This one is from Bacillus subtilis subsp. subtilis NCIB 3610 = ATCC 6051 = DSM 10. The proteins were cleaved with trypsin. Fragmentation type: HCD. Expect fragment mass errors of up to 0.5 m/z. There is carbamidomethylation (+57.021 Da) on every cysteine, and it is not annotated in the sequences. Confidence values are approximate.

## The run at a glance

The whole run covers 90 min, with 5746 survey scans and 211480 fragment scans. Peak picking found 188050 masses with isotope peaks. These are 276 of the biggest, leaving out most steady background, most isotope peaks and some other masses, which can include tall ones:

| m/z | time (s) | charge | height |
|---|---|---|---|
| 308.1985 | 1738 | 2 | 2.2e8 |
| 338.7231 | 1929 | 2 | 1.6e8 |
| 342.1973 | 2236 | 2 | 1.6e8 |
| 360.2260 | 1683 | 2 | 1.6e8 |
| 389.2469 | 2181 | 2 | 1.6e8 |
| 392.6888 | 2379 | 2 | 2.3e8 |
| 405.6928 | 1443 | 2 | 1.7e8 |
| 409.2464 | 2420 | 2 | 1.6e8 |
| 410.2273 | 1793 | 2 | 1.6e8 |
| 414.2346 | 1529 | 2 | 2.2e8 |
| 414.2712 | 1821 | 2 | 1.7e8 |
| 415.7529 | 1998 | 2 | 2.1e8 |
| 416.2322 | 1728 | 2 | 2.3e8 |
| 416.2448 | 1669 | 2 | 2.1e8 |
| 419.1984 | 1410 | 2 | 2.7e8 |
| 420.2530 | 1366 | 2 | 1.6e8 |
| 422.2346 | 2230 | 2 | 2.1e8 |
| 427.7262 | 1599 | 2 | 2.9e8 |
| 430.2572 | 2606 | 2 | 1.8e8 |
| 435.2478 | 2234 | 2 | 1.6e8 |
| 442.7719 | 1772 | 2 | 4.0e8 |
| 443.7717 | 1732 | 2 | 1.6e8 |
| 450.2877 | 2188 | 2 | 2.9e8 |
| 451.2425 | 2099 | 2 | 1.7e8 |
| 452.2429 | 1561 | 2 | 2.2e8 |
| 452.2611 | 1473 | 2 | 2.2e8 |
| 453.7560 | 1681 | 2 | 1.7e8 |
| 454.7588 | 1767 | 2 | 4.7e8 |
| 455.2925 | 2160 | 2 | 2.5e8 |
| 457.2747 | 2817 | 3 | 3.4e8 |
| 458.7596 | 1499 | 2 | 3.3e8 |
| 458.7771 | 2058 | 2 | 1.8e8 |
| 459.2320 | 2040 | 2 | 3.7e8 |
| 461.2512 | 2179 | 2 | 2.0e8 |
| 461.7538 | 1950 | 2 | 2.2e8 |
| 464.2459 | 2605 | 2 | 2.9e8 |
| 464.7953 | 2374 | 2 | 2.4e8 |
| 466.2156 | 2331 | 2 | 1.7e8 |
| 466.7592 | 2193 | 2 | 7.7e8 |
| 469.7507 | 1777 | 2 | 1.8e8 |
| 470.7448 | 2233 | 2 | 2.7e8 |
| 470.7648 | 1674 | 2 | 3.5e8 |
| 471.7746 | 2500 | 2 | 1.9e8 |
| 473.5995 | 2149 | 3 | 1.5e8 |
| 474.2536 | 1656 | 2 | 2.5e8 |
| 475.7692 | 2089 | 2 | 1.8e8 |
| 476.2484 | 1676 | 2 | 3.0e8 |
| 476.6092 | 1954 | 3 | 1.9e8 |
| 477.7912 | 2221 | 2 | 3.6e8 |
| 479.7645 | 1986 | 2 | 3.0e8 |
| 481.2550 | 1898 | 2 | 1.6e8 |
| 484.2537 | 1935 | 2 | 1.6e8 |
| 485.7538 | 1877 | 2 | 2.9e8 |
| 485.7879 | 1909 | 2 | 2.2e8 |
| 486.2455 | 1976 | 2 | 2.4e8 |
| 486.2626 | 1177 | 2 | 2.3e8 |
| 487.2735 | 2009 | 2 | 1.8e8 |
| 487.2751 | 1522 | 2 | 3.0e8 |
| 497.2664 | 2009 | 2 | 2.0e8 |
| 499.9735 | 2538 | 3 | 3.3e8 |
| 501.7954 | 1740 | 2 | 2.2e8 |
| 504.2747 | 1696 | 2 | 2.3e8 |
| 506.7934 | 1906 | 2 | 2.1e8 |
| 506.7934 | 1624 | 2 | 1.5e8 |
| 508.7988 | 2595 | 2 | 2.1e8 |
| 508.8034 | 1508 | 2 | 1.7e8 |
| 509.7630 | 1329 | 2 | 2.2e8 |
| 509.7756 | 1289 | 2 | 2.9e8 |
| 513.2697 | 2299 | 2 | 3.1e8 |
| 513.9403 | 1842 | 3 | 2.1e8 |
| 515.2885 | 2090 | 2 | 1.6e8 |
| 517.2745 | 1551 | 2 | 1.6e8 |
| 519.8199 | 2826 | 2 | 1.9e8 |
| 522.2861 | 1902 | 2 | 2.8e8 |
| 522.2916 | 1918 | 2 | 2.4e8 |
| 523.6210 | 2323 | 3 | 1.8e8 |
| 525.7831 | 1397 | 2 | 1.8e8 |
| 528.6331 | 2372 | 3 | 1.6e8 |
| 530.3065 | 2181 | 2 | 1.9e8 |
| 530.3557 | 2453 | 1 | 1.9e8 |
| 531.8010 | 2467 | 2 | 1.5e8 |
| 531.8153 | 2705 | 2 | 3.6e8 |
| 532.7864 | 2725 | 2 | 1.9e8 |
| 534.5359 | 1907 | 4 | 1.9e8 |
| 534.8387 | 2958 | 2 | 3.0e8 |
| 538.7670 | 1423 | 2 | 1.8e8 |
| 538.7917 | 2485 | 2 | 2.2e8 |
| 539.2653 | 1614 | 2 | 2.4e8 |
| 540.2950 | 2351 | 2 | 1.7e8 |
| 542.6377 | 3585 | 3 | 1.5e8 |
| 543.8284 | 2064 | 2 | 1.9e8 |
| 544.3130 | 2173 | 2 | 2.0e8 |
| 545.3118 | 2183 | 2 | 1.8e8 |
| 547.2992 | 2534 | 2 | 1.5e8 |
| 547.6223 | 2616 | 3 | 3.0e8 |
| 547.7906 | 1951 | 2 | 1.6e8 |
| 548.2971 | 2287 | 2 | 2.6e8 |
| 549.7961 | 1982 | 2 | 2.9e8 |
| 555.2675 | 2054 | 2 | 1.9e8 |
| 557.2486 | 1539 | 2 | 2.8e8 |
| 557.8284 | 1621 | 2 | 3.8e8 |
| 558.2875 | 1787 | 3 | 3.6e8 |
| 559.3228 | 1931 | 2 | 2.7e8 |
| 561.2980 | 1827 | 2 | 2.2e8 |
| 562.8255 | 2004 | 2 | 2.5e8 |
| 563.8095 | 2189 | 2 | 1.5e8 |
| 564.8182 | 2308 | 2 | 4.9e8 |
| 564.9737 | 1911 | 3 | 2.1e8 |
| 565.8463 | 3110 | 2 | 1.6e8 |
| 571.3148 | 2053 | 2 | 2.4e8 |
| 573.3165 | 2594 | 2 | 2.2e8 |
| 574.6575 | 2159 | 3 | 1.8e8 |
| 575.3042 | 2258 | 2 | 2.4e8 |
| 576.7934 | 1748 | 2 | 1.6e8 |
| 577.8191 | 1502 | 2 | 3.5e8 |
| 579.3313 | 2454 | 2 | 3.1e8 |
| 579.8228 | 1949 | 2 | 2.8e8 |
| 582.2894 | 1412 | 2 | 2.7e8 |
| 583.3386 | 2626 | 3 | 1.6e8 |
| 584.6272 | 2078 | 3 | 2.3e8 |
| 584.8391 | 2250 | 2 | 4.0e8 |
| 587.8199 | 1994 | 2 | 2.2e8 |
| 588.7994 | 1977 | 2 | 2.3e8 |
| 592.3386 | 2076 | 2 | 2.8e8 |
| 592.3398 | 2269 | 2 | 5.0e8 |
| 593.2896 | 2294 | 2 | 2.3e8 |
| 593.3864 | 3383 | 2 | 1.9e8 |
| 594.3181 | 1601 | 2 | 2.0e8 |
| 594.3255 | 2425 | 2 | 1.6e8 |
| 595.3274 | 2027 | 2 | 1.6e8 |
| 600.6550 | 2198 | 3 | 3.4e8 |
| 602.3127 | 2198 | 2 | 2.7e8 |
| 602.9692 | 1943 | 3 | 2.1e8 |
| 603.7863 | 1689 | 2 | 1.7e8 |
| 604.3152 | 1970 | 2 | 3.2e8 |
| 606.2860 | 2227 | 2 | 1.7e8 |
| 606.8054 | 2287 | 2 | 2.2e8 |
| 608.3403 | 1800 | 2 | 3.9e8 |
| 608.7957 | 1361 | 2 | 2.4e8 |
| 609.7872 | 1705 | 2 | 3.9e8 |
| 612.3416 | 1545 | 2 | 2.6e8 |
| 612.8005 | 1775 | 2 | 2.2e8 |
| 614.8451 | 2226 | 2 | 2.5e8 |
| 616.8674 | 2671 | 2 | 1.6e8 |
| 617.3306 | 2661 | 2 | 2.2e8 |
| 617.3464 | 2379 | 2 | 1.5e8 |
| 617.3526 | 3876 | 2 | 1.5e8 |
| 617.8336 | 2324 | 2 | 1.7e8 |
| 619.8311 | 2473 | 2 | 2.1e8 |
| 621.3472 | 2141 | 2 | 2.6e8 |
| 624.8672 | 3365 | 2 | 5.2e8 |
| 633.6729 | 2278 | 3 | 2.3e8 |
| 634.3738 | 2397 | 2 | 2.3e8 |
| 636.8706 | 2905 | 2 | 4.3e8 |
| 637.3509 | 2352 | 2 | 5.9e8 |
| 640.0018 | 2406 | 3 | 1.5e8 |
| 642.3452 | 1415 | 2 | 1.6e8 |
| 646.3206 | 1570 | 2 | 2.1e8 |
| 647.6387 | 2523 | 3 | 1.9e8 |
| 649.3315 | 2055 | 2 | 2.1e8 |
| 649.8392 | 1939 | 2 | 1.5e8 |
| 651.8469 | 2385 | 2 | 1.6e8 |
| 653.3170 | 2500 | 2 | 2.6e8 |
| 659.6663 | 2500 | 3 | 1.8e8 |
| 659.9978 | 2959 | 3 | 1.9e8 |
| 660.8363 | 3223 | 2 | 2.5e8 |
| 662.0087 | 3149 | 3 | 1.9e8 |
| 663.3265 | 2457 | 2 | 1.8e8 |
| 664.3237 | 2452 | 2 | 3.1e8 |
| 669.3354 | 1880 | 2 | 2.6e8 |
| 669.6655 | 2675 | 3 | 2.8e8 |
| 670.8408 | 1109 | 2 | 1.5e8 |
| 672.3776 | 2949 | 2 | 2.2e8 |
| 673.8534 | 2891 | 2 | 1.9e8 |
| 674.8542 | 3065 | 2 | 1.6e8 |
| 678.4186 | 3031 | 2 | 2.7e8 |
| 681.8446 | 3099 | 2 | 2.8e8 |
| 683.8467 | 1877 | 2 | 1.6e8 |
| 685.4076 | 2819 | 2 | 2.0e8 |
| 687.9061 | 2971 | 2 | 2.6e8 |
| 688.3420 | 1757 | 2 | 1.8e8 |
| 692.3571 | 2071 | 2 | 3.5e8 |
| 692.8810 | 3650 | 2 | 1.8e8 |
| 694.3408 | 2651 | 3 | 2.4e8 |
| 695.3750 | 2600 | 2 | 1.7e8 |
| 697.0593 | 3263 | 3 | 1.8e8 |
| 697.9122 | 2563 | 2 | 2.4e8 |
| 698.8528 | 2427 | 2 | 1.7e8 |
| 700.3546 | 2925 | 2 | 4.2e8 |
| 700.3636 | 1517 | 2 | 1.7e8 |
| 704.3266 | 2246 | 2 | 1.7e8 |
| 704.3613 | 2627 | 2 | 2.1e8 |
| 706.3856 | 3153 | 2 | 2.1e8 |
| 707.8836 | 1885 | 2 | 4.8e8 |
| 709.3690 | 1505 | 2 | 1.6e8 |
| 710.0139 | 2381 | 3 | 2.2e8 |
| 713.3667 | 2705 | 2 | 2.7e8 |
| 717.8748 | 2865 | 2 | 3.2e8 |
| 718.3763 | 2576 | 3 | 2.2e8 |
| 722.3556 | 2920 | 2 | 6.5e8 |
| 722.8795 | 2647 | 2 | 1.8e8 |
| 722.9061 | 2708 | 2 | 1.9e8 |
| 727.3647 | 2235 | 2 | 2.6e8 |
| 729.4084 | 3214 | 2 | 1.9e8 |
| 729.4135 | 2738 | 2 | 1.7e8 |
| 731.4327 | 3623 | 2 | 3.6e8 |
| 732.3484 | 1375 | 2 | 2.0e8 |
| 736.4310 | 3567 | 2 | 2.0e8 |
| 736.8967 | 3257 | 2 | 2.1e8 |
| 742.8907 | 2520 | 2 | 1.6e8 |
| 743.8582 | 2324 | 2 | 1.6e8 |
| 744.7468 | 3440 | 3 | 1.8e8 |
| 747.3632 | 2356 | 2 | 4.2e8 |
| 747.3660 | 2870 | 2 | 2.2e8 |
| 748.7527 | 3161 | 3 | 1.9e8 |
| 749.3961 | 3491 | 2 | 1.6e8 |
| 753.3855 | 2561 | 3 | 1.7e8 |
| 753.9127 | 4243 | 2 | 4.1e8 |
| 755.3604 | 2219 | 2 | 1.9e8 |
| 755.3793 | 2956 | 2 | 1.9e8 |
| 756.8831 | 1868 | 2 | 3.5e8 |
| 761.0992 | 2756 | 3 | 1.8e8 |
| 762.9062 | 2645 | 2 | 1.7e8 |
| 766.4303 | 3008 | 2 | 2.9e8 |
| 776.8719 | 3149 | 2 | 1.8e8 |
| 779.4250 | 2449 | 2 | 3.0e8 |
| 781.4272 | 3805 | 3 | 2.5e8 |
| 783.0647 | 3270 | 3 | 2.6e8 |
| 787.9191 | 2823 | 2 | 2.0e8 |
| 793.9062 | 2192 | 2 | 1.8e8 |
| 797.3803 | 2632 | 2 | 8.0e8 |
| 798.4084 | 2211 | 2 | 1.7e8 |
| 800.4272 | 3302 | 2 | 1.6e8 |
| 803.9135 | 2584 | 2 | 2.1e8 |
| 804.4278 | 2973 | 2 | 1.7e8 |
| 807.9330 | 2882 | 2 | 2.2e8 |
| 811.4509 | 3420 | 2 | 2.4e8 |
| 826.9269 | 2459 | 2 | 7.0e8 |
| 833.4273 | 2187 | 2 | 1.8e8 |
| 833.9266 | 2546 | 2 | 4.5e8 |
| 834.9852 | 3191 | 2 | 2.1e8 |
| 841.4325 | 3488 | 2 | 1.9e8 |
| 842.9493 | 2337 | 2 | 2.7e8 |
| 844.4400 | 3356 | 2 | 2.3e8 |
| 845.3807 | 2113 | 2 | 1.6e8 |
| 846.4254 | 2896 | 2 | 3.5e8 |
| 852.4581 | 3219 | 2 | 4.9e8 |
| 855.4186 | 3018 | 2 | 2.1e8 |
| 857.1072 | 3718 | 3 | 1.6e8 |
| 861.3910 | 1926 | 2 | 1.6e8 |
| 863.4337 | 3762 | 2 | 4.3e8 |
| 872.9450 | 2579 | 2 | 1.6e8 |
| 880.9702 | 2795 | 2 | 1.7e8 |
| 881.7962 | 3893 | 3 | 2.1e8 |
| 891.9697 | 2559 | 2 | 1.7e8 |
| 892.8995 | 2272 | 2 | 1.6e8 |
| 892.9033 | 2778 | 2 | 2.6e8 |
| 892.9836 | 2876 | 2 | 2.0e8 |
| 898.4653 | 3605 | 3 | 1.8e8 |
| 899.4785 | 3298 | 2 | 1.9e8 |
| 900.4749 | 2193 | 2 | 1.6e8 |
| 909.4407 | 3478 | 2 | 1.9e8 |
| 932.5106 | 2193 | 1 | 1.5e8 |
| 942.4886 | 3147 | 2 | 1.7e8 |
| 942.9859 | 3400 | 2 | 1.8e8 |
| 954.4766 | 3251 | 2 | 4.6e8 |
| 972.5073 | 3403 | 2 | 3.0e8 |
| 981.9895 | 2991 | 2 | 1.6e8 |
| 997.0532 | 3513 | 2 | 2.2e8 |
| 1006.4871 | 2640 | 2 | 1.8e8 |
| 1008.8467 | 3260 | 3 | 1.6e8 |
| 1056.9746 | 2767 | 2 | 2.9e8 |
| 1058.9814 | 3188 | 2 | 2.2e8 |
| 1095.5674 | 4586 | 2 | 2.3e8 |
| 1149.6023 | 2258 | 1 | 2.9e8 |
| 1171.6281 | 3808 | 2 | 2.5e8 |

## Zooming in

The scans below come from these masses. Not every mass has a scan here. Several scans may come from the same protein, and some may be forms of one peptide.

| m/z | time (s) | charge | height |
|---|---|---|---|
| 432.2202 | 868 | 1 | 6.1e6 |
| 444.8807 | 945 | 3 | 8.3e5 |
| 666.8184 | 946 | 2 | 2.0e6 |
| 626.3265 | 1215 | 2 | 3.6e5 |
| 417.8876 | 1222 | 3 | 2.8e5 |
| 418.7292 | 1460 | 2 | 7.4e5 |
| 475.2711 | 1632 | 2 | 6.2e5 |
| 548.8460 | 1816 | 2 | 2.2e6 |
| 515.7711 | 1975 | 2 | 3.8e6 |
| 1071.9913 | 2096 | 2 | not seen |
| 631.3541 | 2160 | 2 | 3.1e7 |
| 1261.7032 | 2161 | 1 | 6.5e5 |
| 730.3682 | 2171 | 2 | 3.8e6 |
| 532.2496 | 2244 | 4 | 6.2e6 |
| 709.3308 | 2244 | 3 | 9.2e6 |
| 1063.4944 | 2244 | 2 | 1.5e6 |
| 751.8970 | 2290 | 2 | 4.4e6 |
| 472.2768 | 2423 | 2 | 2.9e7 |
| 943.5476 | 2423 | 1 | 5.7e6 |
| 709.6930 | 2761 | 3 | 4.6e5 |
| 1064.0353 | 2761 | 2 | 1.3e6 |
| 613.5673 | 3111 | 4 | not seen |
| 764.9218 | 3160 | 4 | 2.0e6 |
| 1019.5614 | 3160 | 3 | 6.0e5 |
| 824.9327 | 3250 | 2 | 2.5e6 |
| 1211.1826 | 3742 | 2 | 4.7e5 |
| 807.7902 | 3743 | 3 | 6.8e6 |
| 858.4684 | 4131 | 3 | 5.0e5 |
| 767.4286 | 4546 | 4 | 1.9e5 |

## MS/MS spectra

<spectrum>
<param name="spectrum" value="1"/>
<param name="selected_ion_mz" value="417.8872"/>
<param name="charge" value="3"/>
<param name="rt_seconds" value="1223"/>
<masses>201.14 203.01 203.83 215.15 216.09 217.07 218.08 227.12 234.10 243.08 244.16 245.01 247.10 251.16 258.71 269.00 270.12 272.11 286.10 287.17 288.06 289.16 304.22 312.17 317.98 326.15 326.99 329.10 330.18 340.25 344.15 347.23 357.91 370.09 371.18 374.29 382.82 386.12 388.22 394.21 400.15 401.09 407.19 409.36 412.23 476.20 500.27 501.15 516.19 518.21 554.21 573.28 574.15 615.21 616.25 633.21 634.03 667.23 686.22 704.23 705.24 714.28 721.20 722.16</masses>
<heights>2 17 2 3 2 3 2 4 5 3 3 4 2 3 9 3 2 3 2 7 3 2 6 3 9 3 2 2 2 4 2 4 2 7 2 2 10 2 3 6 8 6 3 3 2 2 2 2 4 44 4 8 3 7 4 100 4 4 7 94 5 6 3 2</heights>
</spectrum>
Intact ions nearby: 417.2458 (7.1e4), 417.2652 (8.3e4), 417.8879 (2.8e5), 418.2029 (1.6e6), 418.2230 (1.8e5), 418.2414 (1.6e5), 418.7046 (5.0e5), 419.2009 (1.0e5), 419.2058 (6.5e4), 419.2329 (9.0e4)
Candidate sequences:
#1 HLHQYPELSK [90%]
From: N-acetyl-L-cysteine deacetylase (sndA, O34980)
Matched peaks:
234.10  y2
251.16  b2
258.71  b4^2
347.23  y3
388.22  b3
516.19  b4
573.28  y5
574.15  y5 13C

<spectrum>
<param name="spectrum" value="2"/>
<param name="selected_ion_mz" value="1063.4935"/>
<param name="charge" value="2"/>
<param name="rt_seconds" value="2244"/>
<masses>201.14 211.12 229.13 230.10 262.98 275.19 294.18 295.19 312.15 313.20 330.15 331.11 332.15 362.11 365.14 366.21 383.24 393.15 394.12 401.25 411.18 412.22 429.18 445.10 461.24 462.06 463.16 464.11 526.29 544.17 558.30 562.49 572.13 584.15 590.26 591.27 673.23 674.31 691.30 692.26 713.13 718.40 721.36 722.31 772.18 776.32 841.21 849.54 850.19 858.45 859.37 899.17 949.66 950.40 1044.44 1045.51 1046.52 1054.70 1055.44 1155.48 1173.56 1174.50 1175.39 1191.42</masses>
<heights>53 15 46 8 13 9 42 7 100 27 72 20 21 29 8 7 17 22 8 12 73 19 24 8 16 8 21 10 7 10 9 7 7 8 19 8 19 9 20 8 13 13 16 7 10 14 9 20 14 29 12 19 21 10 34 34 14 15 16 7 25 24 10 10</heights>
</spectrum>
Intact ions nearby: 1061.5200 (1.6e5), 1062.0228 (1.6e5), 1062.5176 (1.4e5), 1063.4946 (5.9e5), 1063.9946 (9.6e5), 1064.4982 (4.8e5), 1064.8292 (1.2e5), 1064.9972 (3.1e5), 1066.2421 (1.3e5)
Candidate sequences:
#1 EVTVFDVYEGEHMEEGKK [99%]
From: Phenylalanine--tRNA ligase beta subunit (pheT, P17922)
Matched peaks:
201.14  a2
211.12  b2-H2O
229.13  b2
275.19  y2
312.15  b3-H2O
330.15  b3
332.15  y3
401.25  a4
411.18  b4-H2O
412.22  b4-H2O 13C
429.18  b4
461.24  y4
558.30  b5-H2O
572.13  y5-H2O
590.26  y5
591.27  y5 13C
673.23  b6-H2O
674.31  b6-H2O 13C
691.30  b6
692.26  b6 13C
718.40  y12^2
721.36  y6
722.31  y6 13C
849.54  y14^2
858.45  y7
859.37  y7 13C
899.17  y15^2
949.66  y16^2
1044.44  y9
1054.70  precursor-H2O^2
1155.48  y10-H2O
1173.56  y10

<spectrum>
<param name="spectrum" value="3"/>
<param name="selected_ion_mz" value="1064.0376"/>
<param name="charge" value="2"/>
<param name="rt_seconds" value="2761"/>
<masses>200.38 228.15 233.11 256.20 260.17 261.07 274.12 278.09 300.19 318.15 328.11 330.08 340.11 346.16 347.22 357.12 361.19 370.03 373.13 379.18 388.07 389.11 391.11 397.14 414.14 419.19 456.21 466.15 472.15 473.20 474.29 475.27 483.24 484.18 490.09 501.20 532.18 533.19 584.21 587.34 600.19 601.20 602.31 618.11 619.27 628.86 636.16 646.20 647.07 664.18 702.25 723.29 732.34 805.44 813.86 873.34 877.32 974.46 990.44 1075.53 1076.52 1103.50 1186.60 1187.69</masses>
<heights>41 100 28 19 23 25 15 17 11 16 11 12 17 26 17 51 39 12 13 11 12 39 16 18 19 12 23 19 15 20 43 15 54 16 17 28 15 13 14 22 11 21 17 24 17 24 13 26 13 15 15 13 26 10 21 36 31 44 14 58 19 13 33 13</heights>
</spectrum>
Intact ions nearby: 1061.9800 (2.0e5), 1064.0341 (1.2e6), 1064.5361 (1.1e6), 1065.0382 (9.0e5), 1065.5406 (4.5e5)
Candidate sequences:
#1 NIEGSYPYQTTGNDILTLK [99%]
From: N-acetyl-L-cysteine deacetylase (sndA, O34980)
Matched peaks:
228.15  b2
260.17  y2
340.11  b3-NH3
357.12  b3
361.19  y3
397.14  b4-NH3
414.14  b4
473.20  a5
474.29  y4
475.27  y4 13C
483.24  b5-H2O
501.20  b5
587.34  y5
636.16  a6
646.20  b6-H2O
647.07  b6-H2O 13C
664.18  b6
702.25  y6
732.34  y13^2
813.86  y14^2
873.34  y8
974.46  y9
1075.53  y10
1076.52  y10 13C
1186.60  y11-NH3
1187.69  y11-NH3 13C

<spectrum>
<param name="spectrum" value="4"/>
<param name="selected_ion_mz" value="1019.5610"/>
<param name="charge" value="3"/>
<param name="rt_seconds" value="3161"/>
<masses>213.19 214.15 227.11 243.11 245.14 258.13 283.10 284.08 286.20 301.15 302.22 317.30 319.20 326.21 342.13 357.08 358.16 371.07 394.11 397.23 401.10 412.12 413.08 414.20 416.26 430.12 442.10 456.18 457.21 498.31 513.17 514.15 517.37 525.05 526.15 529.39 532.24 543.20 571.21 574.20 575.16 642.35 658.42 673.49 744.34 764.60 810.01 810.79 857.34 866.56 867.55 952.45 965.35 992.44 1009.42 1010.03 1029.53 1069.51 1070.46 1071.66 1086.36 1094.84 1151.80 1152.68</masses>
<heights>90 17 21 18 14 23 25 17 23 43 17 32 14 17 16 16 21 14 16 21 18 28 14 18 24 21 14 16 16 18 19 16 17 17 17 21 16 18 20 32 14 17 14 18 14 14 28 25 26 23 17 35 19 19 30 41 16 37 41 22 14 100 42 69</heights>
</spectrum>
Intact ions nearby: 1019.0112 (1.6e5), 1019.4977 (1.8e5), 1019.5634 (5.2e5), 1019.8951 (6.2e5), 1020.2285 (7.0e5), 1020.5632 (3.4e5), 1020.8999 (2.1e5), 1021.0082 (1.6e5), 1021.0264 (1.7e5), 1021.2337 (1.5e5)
Candidate sequences:
#1 VIEDGQLDGIDAVIGLHNKPDIAVGTVGLK [99%]
From: N-acetyl-L-cysteine deacetylase (sndA, O34980)
Matched peaks:
213.19  b2
243.11  y2-NH3
317.30  y3
342.13  b3
416.26  y4
457.21  b4
517.37  y5
574.20  y6
575.16  y6 13C
642.35  b6
673.49  y7
744.34  y8
810.01  y16^2
857.34  y9
866.56  y17^2
1009.42  y20^2
1069.51  y11
1151.80  y23^2

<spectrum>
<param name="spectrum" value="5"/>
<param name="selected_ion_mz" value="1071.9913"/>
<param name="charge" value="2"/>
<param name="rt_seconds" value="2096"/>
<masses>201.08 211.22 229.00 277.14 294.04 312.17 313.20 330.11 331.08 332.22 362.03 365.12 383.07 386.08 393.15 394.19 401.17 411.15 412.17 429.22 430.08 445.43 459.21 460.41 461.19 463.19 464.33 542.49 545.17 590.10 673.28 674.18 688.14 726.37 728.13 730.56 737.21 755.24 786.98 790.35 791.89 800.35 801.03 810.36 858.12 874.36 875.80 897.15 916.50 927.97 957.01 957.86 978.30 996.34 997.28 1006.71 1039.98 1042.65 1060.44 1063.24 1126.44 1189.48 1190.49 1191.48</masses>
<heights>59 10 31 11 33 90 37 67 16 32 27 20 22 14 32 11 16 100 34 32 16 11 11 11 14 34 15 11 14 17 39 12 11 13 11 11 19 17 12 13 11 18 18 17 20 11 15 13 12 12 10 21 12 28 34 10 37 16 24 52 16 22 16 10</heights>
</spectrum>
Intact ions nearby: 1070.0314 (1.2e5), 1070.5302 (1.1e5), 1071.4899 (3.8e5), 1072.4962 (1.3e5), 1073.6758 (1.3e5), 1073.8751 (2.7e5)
Candidate sequences:
#1 EVTVFDVYEGEHM[Oxidation]EEGKK isolated at M+1 [99%]
From: Phenylalanine--tRNA ligase beta subunit (pheT, P17922)
Matched peaks:
201.08  a2
229.00  b2
312.17  b3-H2O
330.11  b3
332.22  y3
401.17  a4
411.15  b4-H2O
412.17  b4-H2O 13C
429.22  b4
461.19  y4
673.28  b6-H2O
674.18  b6-H2O 13C
726.37  y12^2
737.21  y6
790.35  b7
874.36  y7
1060.44  y9
1189.48  y10
1190.49  y10 13C

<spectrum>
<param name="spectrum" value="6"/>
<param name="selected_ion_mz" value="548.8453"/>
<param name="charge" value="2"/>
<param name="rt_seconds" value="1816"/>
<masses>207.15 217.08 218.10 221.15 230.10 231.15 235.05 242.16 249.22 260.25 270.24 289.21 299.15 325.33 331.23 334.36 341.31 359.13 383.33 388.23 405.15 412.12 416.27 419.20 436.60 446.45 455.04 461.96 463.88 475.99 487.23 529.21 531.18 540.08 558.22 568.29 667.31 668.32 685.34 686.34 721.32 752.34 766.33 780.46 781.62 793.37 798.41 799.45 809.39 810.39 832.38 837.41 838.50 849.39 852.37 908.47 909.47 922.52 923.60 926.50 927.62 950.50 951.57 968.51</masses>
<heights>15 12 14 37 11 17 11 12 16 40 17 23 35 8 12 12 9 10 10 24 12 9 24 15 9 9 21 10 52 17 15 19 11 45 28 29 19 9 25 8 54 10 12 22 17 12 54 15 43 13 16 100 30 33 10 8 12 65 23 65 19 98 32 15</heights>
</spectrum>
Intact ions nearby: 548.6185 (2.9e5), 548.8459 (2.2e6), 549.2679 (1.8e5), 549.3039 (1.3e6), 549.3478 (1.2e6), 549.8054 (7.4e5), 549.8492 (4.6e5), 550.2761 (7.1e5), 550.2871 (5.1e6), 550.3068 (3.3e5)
Candidate sequences:
#1 GIQIRPTALK [99%]
From: N-acetyl-L-cysteine deacetylase (sndA, O34980)
Matched peaks:
242.16  y2-H2O
260.25  y2
299.15  b3
331.23  y3
412.12  b4
463.88  y8^2
529.21  y5
540.08  precursor-H2O^2
568.29  b5
685.34  y6
686.34  y6 13C
766.33  b7
780.46  y7-H2O
798.41  y7
799.45  y7 13C
837.41  b8
838.50  b8 13C
908.47  y8-H2O
909.47  y8-NH3
926.50  y8
927.62  y8 13C
950.50  b9
951.57  b9 13C

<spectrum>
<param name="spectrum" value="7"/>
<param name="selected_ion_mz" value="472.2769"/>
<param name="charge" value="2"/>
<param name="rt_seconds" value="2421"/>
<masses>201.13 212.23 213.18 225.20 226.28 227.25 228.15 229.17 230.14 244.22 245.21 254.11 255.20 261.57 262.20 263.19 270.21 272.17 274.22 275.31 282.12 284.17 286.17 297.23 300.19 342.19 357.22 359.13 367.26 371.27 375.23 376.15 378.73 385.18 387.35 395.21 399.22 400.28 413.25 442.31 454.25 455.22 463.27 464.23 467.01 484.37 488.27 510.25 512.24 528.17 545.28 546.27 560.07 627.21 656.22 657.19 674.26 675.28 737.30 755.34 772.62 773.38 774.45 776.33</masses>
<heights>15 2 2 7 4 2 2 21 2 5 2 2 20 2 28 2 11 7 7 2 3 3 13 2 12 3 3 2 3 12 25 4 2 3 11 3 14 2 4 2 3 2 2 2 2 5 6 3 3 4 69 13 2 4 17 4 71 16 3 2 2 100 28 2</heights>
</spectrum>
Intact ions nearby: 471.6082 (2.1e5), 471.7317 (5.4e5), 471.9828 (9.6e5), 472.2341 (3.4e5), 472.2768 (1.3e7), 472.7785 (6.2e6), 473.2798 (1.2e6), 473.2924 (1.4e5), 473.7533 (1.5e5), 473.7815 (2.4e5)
Candidate sequences:
#1 GIVEGLLDK [99%]
From: Phenylalanine--tRNA ligase beta subunit (pheT, P17922)
Matched peaks:
262.20  y2
270.21  b3
357.22  y3-H2O
375.23  y3
376.15  y3 13C
387.35  y7^2
399.22  b4
400.28  b4 13C
488.27  y4
545.28  y5
546.27  y5 13C
674.26  y6
675.28  y6 13C
773.38  y7
774.45  y7 13C

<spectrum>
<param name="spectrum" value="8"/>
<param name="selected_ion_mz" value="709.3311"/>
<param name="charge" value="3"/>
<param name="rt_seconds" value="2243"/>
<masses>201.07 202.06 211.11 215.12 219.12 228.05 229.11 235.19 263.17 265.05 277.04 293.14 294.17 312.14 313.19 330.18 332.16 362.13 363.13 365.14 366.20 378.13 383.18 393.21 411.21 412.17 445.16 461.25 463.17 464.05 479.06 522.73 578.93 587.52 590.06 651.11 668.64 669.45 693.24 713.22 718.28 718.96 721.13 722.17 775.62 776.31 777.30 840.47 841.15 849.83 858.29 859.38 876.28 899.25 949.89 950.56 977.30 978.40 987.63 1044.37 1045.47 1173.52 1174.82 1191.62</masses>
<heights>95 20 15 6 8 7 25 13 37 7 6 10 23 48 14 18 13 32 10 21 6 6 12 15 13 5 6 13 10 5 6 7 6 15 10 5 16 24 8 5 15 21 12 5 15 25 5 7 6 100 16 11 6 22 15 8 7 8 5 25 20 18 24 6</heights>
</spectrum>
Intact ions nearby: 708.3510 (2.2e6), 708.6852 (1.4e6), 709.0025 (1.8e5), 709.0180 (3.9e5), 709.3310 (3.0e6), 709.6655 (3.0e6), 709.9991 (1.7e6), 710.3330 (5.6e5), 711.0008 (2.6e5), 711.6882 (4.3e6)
The same neutral mass as scan 2, at another charge and at about the same time. Shared peaks include scan 2's y4, y7, y9, y10, y12^2, y14^2, y15^2 and y16^2.
Candidate sequences:
#1 EVTVFDVYEGEHMEEGKK [99%]
From: Phenylalanine--tRNA ligase beta subunit (pheT, P17922)
Matched peaks:
201.07  a2
211.11  b2-H2O
229.11  b2
312.14  b3-H2O
330.18  b3
332.16  y3
411.21  b4-H2O
461.25  y4
522.73  y9^2
587.52  y10^2
668.64  y11^2
718.28  y12^2
776.31  y13^2
849.83  y14^2
858.29  y7
859.38  y7 13C
899.25  y15^2
949.89  y16^2
1044.37  y9
1045.47  y9 13C
1173.52  y10

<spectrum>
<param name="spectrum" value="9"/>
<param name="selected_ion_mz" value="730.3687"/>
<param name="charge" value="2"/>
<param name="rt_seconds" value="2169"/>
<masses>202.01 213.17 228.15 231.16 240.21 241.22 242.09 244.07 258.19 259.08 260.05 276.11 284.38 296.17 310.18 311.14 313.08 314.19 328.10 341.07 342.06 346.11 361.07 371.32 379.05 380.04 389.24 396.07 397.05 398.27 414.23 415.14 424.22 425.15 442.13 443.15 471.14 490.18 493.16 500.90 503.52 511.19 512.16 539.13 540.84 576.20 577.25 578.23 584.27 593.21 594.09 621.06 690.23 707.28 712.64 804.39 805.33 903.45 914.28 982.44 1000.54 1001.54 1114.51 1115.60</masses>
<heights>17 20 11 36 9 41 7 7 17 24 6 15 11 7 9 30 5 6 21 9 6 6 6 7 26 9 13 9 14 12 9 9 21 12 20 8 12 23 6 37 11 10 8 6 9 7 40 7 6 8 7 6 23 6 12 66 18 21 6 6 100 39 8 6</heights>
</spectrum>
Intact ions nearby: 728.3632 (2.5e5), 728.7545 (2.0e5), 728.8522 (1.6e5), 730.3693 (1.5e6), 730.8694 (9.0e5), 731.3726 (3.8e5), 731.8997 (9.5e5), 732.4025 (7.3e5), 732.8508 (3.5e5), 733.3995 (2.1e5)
Candidate sequences:
#1 EESNPVNLSTLEK [99%]
From: N-acetyl-L-cysteine deacetylase (sndA, O34980)
Matched peaks:
231.16  a2
258.19  y2-H2O
259.08  b2
276.11  y2
328.10  b3-H2O
346.11  b3
371.32  y3-H2O
389.24  y3
442.13  b4-H2O
490.18  y4
500.90  y9^2
539.13  b5-H2O
577.25  y5
578.23  y5 13C
690.23  y6
804.39  y7
805.33  y7 13C
903.45  y8
982.44  y9-H2O
1000.54  y9
1001.54  y9 13C
1114.51  y10
1115.60  y10 13C

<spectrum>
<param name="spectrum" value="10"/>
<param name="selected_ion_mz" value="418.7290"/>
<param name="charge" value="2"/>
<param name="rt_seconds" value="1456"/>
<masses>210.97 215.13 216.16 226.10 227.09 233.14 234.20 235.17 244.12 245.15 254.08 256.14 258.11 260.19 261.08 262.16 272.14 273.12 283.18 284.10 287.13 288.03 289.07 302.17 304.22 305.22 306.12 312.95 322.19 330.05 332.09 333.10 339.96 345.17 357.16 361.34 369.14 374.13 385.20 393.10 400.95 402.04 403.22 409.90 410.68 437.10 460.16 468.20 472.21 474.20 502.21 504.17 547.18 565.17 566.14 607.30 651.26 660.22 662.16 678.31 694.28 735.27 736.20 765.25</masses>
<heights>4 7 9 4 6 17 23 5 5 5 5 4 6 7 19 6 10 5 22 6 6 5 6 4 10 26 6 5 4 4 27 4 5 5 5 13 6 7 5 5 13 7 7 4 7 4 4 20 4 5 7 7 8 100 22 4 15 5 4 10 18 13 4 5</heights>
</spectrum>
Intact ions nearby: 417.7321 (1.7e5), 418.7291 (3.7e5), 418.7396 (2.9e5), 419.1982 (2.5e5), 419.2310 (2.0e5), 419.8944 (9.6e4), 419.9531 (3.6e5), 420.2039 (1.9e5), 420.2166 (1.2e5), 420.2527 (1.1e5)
Candidate sequences:
#1 TGLPYASK [99%]
From: N-acetyl-L-cysteine deacetylase (sndA, O34980)
Matched peaks:
216.16  y2-H2O
234.20  y2
244.12  a3
254.08  b3-H2O
272.14  b3
283.18  y5^2
287.13  y3-H2O
305.22  y3
369.14  b4
468.20  y4
565.17  y5
566.14  y5 13C
678.31  y6
735.27  y7
736.20  y7 13C

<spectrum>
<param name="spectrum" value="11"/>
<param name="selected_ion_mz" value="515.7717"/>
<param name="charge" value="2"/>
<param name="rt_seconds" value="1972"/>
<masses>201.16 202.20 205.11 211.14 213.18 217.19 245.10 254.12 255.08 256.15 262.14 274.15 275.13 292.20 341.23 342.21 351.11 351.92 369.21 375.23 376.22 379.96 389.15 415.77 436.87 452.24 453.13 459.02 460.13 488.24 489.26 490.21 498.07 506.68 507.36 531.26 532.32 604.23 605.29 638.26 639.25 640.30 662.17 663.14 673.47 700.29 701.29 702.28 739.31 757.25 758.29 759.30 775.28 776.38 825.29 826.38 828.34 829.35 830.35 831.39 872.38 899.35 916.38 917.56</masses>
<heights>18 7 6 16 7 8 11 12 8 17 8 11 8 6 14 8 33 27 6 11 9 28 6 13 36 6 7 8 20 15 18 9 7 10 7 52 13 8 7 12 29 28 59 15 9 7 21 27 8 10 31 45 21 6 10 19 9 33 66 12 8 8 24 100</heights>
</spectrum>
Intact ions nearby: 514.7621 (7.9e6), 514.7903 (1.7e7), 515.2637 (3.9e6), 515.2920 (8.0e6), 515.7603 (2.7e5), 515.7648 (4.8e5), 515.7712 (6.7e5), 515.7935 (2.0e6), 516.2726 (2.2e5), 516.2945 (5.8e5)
Candidate sequences:
#1 TGPLMAAVDR [98%]
From: N-acetyl-L-cysteine deacetylase (sndA, O34980)
Matched peaks:
256.15  b3
341.23  a4
351.11  b4-H2O
369.21  b4
389.15  y3
436.87  y8^2
460.13  y4
506.68  precursor-H2O^2
531.26  y5
532.32  y5 13C
662.17  y6
663.14  y6 13C
775.28  y7
776.38  y7 13C
872.38  y8

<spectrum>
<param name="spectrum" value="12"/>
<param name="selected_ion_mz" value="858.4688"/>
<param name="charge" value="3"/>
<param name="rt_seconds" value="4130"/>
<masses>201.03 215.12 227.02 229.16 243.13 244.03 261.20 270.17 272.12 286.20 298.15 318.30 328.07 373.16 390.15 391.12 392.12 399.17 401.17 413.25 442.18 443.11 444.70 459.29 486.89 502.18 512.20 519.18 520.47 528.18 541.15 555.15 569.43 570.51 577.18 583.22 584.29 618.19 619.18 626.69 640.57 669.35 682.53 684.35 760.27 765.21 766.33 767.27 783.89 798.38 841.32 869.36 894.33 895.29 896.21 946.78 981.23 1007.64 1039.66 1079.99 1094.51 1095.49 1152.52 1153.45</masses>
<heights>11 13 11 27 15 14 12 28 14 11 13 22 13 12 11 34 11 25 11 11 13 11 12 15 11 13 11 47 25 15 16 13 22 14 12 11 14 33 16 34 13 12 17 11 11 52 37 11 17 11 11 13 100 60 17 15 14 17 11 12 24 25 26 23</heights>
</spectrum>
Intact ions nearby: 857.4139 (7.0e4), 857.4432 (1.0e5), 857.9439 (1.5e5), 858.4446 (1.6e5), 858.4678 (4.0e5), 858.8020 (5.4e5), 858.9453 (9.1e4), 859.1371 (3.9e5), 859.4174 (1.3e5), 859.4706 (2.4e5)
Candidate sequences:
#1 GIVEGLLDKLNVLDSIEFVQSER [99%]
From: Phenylalanine--tRNA ligase beta subunit (pheT, P17922)
Matched peaks:
270.17  b3
373.16  y3-H2O
391.12  y3
392.12  y3 13C
399.17  b4
502.18  y4-NH3
519.18  y4
569.43  b6
618.19  y5
619.18  y5 13C
626.69  b12^2
765.21  y6
783.89  b15^2
894.33  y7
895.29  y7 13C
946.78  y16^2
1007.64  y8
1094.51  y9
1152.52  b11 or y20^2

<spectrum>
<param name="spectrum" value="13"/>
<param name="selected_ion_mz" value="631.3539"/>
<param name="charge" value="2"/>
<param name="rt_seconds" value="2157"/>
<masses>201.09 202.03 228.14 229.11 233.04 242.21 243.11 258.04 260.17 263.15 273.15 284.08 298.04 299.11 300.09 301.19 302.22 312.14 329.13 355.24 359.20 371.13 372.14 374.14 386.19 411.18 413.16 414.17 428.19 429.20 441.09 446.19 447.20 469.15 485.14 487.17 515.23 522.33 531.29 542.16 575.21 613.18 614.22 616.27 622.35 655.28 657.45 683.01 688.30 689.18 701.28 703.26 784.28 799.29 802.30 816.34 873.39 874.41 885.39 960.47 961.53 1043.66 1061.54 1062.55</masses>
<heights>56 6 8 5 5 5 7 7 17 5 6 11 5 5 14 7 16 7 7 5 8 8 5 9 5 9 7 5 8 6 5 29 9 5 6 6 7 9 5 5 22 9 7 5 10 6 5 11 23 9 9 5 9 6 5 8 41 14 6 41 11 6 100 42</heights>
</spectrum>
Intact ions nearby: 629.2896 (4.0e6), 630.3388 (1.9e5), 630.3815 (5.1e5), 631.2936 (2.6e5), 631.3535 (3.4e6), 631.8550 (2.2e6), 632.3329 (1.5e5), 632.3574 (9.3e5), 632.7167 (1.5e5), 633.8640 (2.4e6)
Candidate sequences:
#1 TVTSGQLESVIK [99%]
From: Phenylalanine--tRNA ligase beta subunit (pheT, P17922)
Matched peaks:
201.09  b2
242.21  y2-H2O
243.11  y2-NH3
260.17  y2
284.08  b3-H2O
302.22  b3
359.20  y3
371.13  b4-H2O
428.19  b5-H2O or y4-H2O
446.19  b5 or y4
522.33  y10-H2O^2
531.29  y10^2
575.21  y5
622.35  precursor-H2O^2
688.30  y6
689.18  y6 13C
799.29  b8-NH3
816.34  b8 or y7
873.39  y8
874.41  y8 13C
885.39  b9-H2O
960.47  y9
961.53  y9 13C
1061.54  y10
1062.55  y10 13C

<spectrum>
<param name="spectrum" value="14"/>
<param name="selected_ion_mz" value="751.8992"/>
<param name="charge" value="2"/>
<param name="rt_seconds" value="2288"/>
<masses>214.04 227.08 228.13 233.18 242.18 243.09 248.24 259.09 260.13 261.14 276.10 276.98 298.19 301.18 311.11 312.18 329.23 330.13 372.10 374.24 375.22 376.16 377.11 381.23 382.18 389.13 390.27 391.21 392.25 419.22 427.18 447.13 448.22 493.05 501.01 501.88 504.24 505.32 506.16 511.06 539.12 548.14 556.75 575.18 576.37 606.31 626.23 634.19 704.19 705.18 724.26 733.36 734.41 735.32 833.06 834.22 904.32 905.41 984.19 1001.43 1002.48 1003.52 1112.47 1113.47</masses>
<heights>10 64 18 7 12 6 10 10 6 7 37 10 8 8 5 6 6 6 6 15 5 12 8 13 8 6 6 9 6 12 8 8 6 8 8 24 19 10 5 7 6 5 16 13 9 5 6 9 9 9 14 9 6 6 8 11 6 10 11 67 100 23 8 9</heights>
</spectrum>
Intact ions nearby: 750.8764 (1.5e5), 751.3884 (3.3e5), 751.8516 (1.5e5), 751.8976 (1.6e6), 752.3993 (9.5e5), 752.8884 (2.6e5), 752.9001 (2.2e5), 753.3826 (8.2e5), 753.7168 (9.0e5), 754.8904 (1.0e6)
Candidate sequences:
#1 LLFQPAEEAGAGATK [99%]
From: N-acetyl-L-cysteine deacetylase (sndA, O34980)
Matched peaks:
227.08  b2
248.24  y2
301.18  y3-H2O
374.24  b3
375.22  b3 13C
376.16  y4
447.13  y5
504.24  y6
575.18  y7
704.19  y8
904.32  y10
1001.43  y11
1112.47  y12-NH3

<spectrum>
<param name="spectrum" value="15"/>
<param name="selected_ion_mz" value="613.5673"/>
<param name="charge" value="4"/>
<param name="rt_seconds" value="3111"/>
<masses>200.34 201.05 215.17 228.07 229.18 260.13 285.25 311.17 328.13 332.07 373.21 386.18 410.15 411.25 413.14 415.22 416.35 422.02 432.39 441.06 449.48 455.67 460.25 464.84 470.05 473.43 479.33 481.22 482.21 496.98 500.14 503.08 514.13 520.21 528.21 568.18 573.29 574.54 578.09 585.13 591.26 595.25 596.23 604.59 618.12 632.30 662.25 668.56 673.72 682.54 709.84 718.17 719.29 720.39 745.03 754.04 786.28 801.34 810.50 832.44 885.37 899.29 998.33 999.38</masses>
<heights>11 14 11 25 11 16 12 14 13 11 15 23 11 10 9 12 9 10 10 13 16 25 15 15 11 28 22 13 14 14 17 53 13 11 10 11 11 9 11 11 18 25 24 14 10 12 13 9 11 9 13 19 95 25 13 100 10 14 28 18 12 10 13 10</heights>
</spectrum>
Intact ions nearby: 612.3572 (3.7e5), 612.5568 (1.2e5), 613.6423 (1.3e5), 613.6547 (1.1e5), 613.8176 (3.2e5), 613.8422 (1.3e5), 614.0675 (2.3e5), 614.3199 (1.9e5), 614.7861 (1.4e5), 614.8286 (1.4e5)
Candidate sequences:
#1 GIMHACGHDFHTAALLGAAFLLK [99%]
From: N-acetyl-L-cysteine deacetylase (sndA, O34980)
Matched peaks:
260.13  y2
373.21  y3
482.21  a5
503.08  b14^3
520.21  y4
573.29  y5-H2O
591.26  y5
632.30  b11^2
662.25  y6
718.17  b13^2
719.29  y7
720.39  y7 13C
754.04  b14^2
810.50  b15^2
832.44  y8

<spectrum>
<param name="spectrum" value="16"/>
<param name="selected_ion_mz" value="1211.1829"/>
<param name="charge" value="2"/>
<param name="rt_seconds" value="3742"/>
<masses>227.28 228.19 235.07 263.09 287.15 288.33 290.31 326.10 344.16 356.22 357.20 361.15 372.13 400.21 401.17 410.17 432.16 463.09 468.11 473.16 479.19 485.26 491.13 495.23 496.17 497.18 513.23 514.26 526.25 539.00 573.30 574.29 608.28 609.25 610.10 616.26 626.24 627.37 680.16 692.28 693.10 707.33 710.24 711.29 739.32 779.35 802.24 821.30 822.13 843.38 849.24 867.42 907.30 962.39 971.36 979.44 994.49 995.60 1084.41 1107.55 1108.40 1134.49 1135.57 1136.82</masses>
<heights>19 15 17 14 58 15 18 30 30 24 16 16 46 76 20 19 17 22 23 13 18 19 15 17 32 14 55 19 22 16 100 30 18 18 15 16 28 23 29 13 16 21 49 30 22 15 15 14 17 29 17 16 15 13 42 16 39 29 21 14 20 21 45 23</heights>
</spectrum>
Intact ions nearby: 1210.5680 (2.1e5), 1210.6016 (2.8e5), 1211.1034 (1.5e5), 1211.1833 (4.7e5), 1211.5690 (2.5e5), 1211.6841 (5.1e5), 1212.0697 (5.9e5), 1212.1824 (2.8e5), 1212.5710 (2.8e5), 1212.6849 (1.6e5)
Candidate sequences:
#1 TANILLNGSLIGFIGQVHPSLEK [90%]
From: Phenylalanine--tRNA ligase beta subunit (pheT, P17922)
Matched peaks:
287.15  b3
400.21  b4
401.17  b4 13C
485.26  a5
495.23  b5-H2O
496.17  b5-NH3
497.18  b5-NH3 13C
513.23  b5
514.26  b5 13C
573.30  y5
574.29  y5 13C
608.28  b6-H2O
626.24  b6
710.24  y6
779.35  b8-H2O
867.42  b9-NH3
979.44  b10-H2O
994.49  y9
995.60  y9 13C
1107.55  y10

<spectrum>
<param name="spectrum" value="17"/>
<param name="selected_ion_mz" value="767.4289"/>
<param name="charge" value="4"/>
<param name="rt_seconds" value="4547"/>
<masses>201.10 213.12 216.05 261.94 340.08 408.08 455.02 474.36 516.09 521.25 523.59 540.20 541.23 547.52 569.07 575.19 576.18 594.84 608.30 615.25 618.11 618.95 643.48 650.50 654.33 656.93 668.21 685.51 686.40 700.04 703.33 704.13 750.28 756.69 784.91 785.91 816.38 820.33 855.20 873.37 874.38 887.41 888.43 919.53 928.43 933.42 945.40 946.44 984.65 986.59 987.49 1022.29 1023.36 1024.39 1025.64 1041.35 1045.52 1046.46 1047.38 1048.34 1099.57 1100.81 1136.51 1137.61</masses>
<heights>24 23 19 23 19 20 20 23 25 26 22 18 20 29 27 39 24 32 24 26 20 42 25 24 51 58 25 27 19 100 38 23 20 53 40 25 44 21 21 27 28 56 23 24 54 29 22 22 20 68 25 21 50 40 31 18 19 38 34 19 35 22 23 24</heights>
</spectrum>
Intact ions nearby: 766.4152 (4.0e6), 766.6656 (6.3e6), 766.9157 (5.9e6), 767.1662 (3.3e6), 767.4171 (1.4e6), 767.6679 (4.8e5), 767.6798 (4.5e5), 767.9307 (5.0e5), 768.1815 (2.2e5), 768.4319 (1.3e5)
Candidate sequences:
#1 GAHAALPHNGFDPIIGASQLIVALQTIVSR [99%]
From: N-acetyl-L-cysteine deacetylase (sndA, O34980)
Matched peaks:
261.94  y2
408.08  b5
521.25  b6
547.52  b17^3
575.19  y5
594.84  b12^2
618.11  b7
618.95  b19^3
643.48  b13^2
656.93  b20^3
700.04  b14^2
703.33  y6
756.69  b15^2
784.91  b16^2
816.38  y7
820.33  b17^2
887.41  y8
888.43  y8 13C
928.43  b19^2
984.65  b20^2
986.59  y9
987.49  y9 13C
1099.57  y10

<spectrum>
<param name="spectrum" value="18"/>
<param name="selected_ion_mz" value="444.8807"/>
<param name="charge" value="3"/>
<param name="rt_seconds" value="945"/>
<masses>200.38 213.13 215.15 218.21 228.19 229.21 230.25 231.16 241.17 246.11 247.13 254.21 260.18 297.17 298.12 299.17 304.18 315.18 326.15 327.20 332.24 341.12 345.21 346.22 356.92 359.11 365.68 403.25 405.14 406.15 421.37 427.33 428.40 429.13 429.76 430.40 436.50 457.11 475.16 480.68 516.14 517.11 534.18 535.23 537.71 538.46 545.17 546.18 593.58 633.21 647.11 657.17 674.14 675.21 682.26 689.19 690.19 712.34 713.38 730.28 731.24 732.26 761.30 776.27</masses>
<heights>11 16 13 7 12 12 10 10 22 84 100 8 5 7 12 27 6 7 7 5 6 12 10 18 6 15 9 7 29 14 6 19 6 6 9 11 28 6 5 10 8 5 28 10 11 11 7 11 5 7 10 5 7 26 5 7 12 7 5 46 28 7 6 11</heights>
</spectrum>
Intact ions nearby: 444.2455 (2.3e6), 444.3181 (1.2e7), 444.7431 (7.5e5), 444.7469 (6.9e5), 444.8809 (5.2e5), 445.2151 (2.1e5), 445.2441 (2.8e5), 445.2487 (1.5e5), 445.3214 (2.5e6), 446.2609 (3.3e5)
Candidate sequences:
#1 EEDTKPVETER [99%]
From: Phenylalanine--tRNA ligase beta subunit (pheT, P17922)
Matched peaks:
304.18  y2
359.11  y9^3
365.68  y6^2
405.14  y3
429.76  y7^2
457.11  b4-H2O
475.16  b4
480.68  y8^2
516.14  y4-H2O
534.18  y4
535.23  y4 13C
537.71  y9^2
633.21  y5
682.26  b6-H2O
730.28  y6
731.24  y6 13C

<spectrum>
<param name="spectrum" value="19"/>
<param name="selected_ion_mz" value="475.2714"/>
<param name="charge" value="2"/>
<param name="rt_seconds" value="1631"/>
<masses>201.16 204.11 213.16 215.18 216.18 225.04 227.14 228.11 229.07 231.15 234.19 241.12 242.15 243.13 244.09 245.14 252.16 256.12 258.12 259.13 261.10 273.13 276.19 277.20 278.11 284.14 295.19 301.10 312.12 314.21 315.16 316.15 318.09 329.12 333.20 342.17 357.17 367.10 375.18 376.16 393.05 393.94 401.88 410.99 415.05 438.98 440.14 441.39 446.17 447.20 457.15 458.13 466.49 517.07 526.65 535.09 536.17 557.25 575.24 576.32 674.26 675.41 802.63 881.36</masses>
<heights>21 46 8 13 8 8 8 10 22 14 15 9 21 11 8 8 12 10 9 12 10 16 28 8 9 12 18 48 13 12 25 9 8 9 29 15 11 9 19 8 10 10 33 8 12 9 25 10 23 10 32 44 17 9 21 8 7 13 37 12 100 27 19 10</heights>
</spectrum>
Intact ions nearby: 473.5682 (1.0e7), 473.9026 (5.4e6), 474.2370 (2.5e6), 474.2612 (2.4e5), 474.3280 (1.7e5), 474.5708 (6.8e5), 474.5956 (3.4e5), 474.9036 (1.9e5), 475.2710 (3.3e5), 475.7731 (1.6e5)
Candidate sequences:
#1 FKVEIEGK [99%]
From: N-acetyl-L-cysteine deacetylase (sndA, O34980)
Matched peaks:
204.11  y2
258.12  b2-H2O
259.13  b2-NH3
276.19  b2
315.16  y3-H2O
333.20  y3
357.17  b3-H2O
375.18  b3
401.88  y7^2
446.17  y4
466.49  precursor-H2O^2
575.24  y5
576.32  y5 13C
674.26  y6
675.41  y6 13C

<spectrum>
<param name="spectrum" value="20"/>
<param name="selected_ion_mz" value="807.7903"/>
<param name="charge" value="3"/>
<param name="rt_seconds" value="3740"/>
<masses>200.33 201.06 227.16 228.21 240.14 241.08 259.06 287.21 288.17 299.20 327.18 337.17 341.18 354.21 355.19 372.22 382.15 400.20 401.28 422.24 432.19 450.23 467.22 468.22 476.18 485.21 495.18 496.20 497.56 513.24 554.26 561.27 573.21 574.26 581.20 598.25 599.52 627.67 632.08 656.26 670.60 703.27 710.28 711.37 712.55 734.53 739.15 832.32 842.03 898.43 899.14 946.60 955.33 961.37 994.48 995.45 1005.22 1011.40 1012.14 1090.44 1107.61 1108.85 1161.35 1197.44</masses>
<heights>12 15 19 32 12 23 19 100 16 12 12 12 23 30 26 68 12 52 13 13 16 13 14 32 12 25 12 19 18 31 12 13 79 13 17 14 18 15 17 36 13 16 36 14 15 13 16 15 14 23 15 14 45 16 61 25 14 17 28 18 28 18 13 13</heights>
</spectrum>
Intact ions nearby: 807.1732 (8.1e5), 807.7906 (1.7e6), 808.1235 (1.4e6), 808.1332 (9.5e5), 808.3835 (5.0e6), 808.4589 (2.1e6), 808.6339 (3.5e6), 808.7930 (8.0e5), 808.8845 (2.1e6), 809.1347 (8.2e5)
Same neutral mass as scan 16, in a different charge state and at about the same time. Recurring here: scan 16's b4, b5, y5, y6, y9 and y10.
Candidate sequences:
#1 TANILLNGSLIGFIGQVHPSLEK [99%]
From: Phenylalanine--tRNA ligase beta subunit (pheT, P17922)
Matched peaks:
259.06  a3 or y2-NH3
287.21  b3 or y5^2
372.22  y3-NH3 or a4
382.15  b4-H2O
400.20  b4
401.28  b4 13C
476.18  y4
496.20  b5-NH3
513.24  b5
554.26  y10^2
573.21  y5
574.26  y5 13C
627.67  y11^2
656.26  y12^2
710.28  y6
711.37  y6 13C
898.43  y17^2
955.33  y18^2
994.48  y9
995.45  y9 13C
1011.40  y19^2
1107.61  y10

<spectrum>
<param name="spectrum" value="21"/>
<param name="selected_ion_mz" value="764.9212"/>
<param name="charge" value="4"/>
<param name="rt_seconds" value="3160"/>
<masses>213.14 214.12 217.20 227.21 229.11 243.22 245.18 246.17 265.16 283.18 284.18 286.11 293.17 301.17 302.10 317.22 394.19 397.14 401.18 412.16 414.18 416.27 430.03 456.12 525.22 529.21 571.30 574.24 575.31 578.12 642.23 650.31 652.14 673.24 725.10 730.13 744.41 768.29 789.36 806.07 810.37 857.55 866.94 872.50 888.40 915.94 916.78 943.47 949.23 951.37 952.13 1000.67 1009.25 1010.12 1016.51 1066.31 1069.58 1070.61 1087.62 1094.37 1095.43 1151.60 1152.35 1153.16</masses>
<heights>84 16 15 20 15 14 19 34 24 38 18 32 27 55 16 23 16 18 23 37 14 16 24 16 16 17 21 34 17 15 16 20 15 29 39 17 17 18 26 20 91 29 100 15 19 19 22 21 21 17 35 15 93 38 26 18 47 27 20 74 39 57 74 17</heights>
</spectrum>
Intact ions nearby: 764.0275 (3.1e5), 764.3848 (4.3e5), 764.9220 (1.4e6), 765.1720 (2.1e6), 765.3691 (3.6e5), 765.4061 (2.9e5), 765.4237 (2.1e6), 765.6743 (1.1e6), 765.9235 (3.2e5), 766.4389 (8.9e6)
The same neutral mass as scan 4, in a different charge state and at about the same time. The peaks in common include scan 4's y6, y8, y9, y11, y16^2, y17^2, y20^2 and y23^2.
Candidate sequences:
#1 VIEDGQLDGIDAVIGLHNKPDIAVGTVGLK [99%]
From: N-acetyl-L-cysteine deacetylase (sndA, O34980)
Matched peaks:
213.14  b2
317.22  y3
416.27  y4
574.24  y6
575.31  y6 13C
642.23  b6
673.24  y7 or y20^3
725.10  y14^2
744.41  y8
806.07  y24^3
810.37  y16^2
857.55  y9
866.94  y17^2
915.94  y18^2
951.37  y19^2
1009.25  y20^2
1069.58  y11
1070.61  y11 13C
1094.37  y22^2
1151.60  y23^2

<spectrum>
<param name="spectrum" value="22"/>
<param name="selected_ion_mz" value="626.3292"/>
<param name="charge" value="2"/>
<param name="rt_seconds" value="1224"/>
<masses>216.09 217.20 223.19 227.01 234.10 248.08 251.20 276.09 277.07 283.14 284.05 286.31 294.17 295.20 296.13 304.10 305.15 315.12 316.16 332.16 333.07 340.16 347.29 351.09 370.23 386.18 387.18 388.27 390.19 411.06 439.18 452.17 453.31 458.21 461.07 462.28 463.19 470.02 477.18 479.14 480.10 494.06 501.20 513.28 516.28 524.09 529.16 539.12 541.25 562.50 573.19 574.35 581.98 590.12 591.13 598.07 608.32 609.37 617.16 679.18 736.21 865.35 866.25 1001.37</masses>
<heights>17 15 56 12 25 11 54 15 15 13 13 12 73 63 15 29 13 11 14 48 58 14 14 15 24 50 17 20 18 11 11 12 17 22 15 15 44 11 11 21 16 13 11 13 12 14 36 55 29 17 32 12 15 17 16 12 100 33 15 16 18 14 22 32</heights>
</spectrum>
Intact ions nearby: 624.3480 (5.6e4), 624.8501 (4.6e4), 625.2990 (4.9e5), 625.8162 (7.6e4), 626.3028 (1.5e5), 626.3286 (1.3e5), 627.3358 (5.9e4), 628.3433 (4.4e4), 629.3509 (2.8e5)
The same neutral mass as scan 1, at another charge and at about the same time. Recurring here: scan 1's b2, b3, b4, y2, y3 and y5.
Candidate sequences:
#1 HLHQYPELSK [99%]
From: N-acetyl-L-cysteine deacetylase (sndA, O34980)
Matched peaks:
216.09  y2-H2O
223.19  a2
234.10  y2
251.20  b2
347.29  y3
370.23  b3-H2O
388.27  b3
458.21  y4-H2O
516.28  b4
573.19  y5
574.35  y5 13C
617.16  precursor-H2O^2
679.18  b5
736.21  y6
1001.37  y8

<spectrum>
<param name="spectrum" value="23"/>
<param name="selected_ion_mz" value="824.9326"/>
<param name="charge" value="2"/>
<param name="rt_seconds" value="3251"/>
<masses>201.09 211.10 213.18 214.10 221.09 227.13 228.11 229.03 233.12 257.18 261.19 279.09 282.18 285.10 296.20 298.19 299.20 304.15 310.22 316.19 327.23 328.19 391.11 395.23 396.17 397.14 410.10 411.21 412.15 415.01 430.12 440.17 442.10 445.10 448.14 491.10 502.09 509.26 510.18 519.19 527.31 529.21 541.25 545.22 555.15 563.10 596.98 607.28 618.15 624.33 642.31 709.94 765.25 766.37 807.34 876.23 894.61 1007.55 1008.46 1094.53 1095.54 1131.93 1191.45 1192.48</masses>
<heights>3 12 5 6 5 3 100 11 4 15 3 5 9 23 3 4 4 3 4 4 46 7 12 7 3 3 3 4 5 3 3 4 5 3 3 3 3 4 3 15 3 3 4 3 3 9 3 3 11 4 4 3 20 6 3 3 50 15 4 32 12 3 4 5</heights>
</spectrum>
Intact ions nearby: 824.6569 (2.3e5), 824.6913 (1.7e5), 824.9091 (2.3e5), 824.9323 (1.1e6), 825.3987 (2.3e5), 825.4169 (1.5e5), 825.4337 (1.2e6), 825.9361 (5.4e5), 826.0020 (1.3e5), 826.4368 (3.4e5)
Relative to scan 12, the neutral mass is about 924.53 Da lighter. Recurring here: scan 12's y3, y4, y5, y6, y7, y8 and y9.
Candidate sequences:
#1 LNVLDSIEFVQSER [99%]
From: Phenylalanine--tRNA ligase beta subunit (pheT, P17922)
Matched peaks:
211.10  b2-NH3
228.11  b2
304.15  y2
310.22  b3-NH3
327.23  b3
391.11  y3
440.17  b4
519.19  y4
527.31  a5
555.15  b5
618.15  y5
624.33  b6-H2O
642.31  b6
765.25  y6
766.37  y6 13C
894.61  y7
1007.55  y8
1008.46  y8 13C
1094.53  y9
1095.54  y9 13C
1191.45  y10-H2O
1192.48  y10-NH3

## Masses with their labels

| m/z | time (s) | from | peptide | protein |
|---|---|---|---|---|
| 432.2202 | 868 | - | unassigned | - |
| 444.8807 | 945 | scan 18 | EEDTKPVETER | pheT |
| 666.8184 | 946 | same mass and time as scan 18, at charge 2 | EEDTKPVETER | pheT |
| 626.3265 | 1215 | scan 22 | HLHQYPELSK | sndA |
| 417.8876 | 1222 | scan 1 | HLHQYPELSK | sndA |
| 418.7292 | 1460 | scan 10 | TGLPYASK | sndA |
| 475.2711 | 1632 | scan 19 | FKVEIEGK | sndA |
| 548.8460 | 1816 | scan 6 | GIQIRPTALK | sndA |
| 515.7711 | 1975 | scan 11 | TGPLMAAVDR | sndA |
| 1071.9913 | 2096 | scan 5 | EVTVFDVYEGEHM[Oxidation]EEGKK isolated at M+1 | pheT |
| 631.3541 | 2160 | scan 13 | TVTSGQLESVIK | pheT |
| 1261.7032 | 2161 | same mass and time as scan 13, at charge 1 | TVTSGQLESVIK | pheT |
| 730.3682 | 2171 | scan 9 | EESNPVNLSTLEK | sndA |
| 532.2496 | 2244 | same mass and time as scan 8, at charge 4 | EVTVFDVYEGEHMEEGKK | pheT |
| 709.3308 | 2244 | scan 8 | EVTVFDVYEGEHMEEGKK | pheT |
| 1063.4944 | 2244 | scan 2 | EVTVFDVYEGEHMEEGKK | pheT |
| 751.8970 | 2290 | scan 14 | LLFQPAEEAGAGATK | sndA |
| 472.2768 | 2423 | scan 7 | GIVEGLLDK | pheT |
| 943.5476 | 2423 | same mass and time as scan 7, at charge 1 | GIVEGLLDK | pheT |
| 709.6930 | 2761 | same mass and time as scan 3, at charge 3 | NIEGSYPYQTTGNDILTLK | sndA |
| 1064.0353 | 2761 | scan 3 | NIEGSYPYQTTGNDILTLK | sndA |
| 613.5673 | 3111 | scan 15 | GIMHACGHDFHTAALLGAAFLLK | sndA |
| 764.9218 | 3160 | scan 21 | VIEDGQLDGIDAVIGLHNKPDIAVGTVGLK | sndA |
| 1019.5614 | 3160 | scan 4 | VIEDGQLDGIDAVIGLHNKPDIAVGTVGLK | sndA |
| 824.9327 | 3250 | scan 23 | LNVLDSIEFVQSER | pheT |
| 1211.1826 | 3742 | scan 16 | TANILLNGSLIGFIGQVHPSLEK | pheT |
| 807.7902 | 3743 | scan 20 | TANILLNGSLIGFIGQVHPSLEK | pheT |
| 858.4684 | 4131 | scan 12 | GIVEGLLDKLNVLDSIEFVQSER | pheT |
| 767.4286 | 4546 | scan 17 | GAHAALPHNGFDPIIGASQLIVALQTIVSR | sndA |

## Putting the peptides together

- Scans 1, 3, 4, 6, 9, 10, 11, 14, 15, 17, 19, 21 and 22: 11 peptides of N-acetyl-L-cysteine deacetylase (sndA, O34980). These scans cover residues 8-39, 47-56, 73-82, 113-120, 123-145 and 157-249 of its 416 residues.
- Scans 2, 5, 7, 8, 12, 13, 16, 18, 20 and 23: 7 peptides of Phenylalanine--tRNA ligase beta subunit (pheT, P17922). These scans cover residues 589-599, 627-649, 657-679, 726-737 and 746-763 of its 804 residues.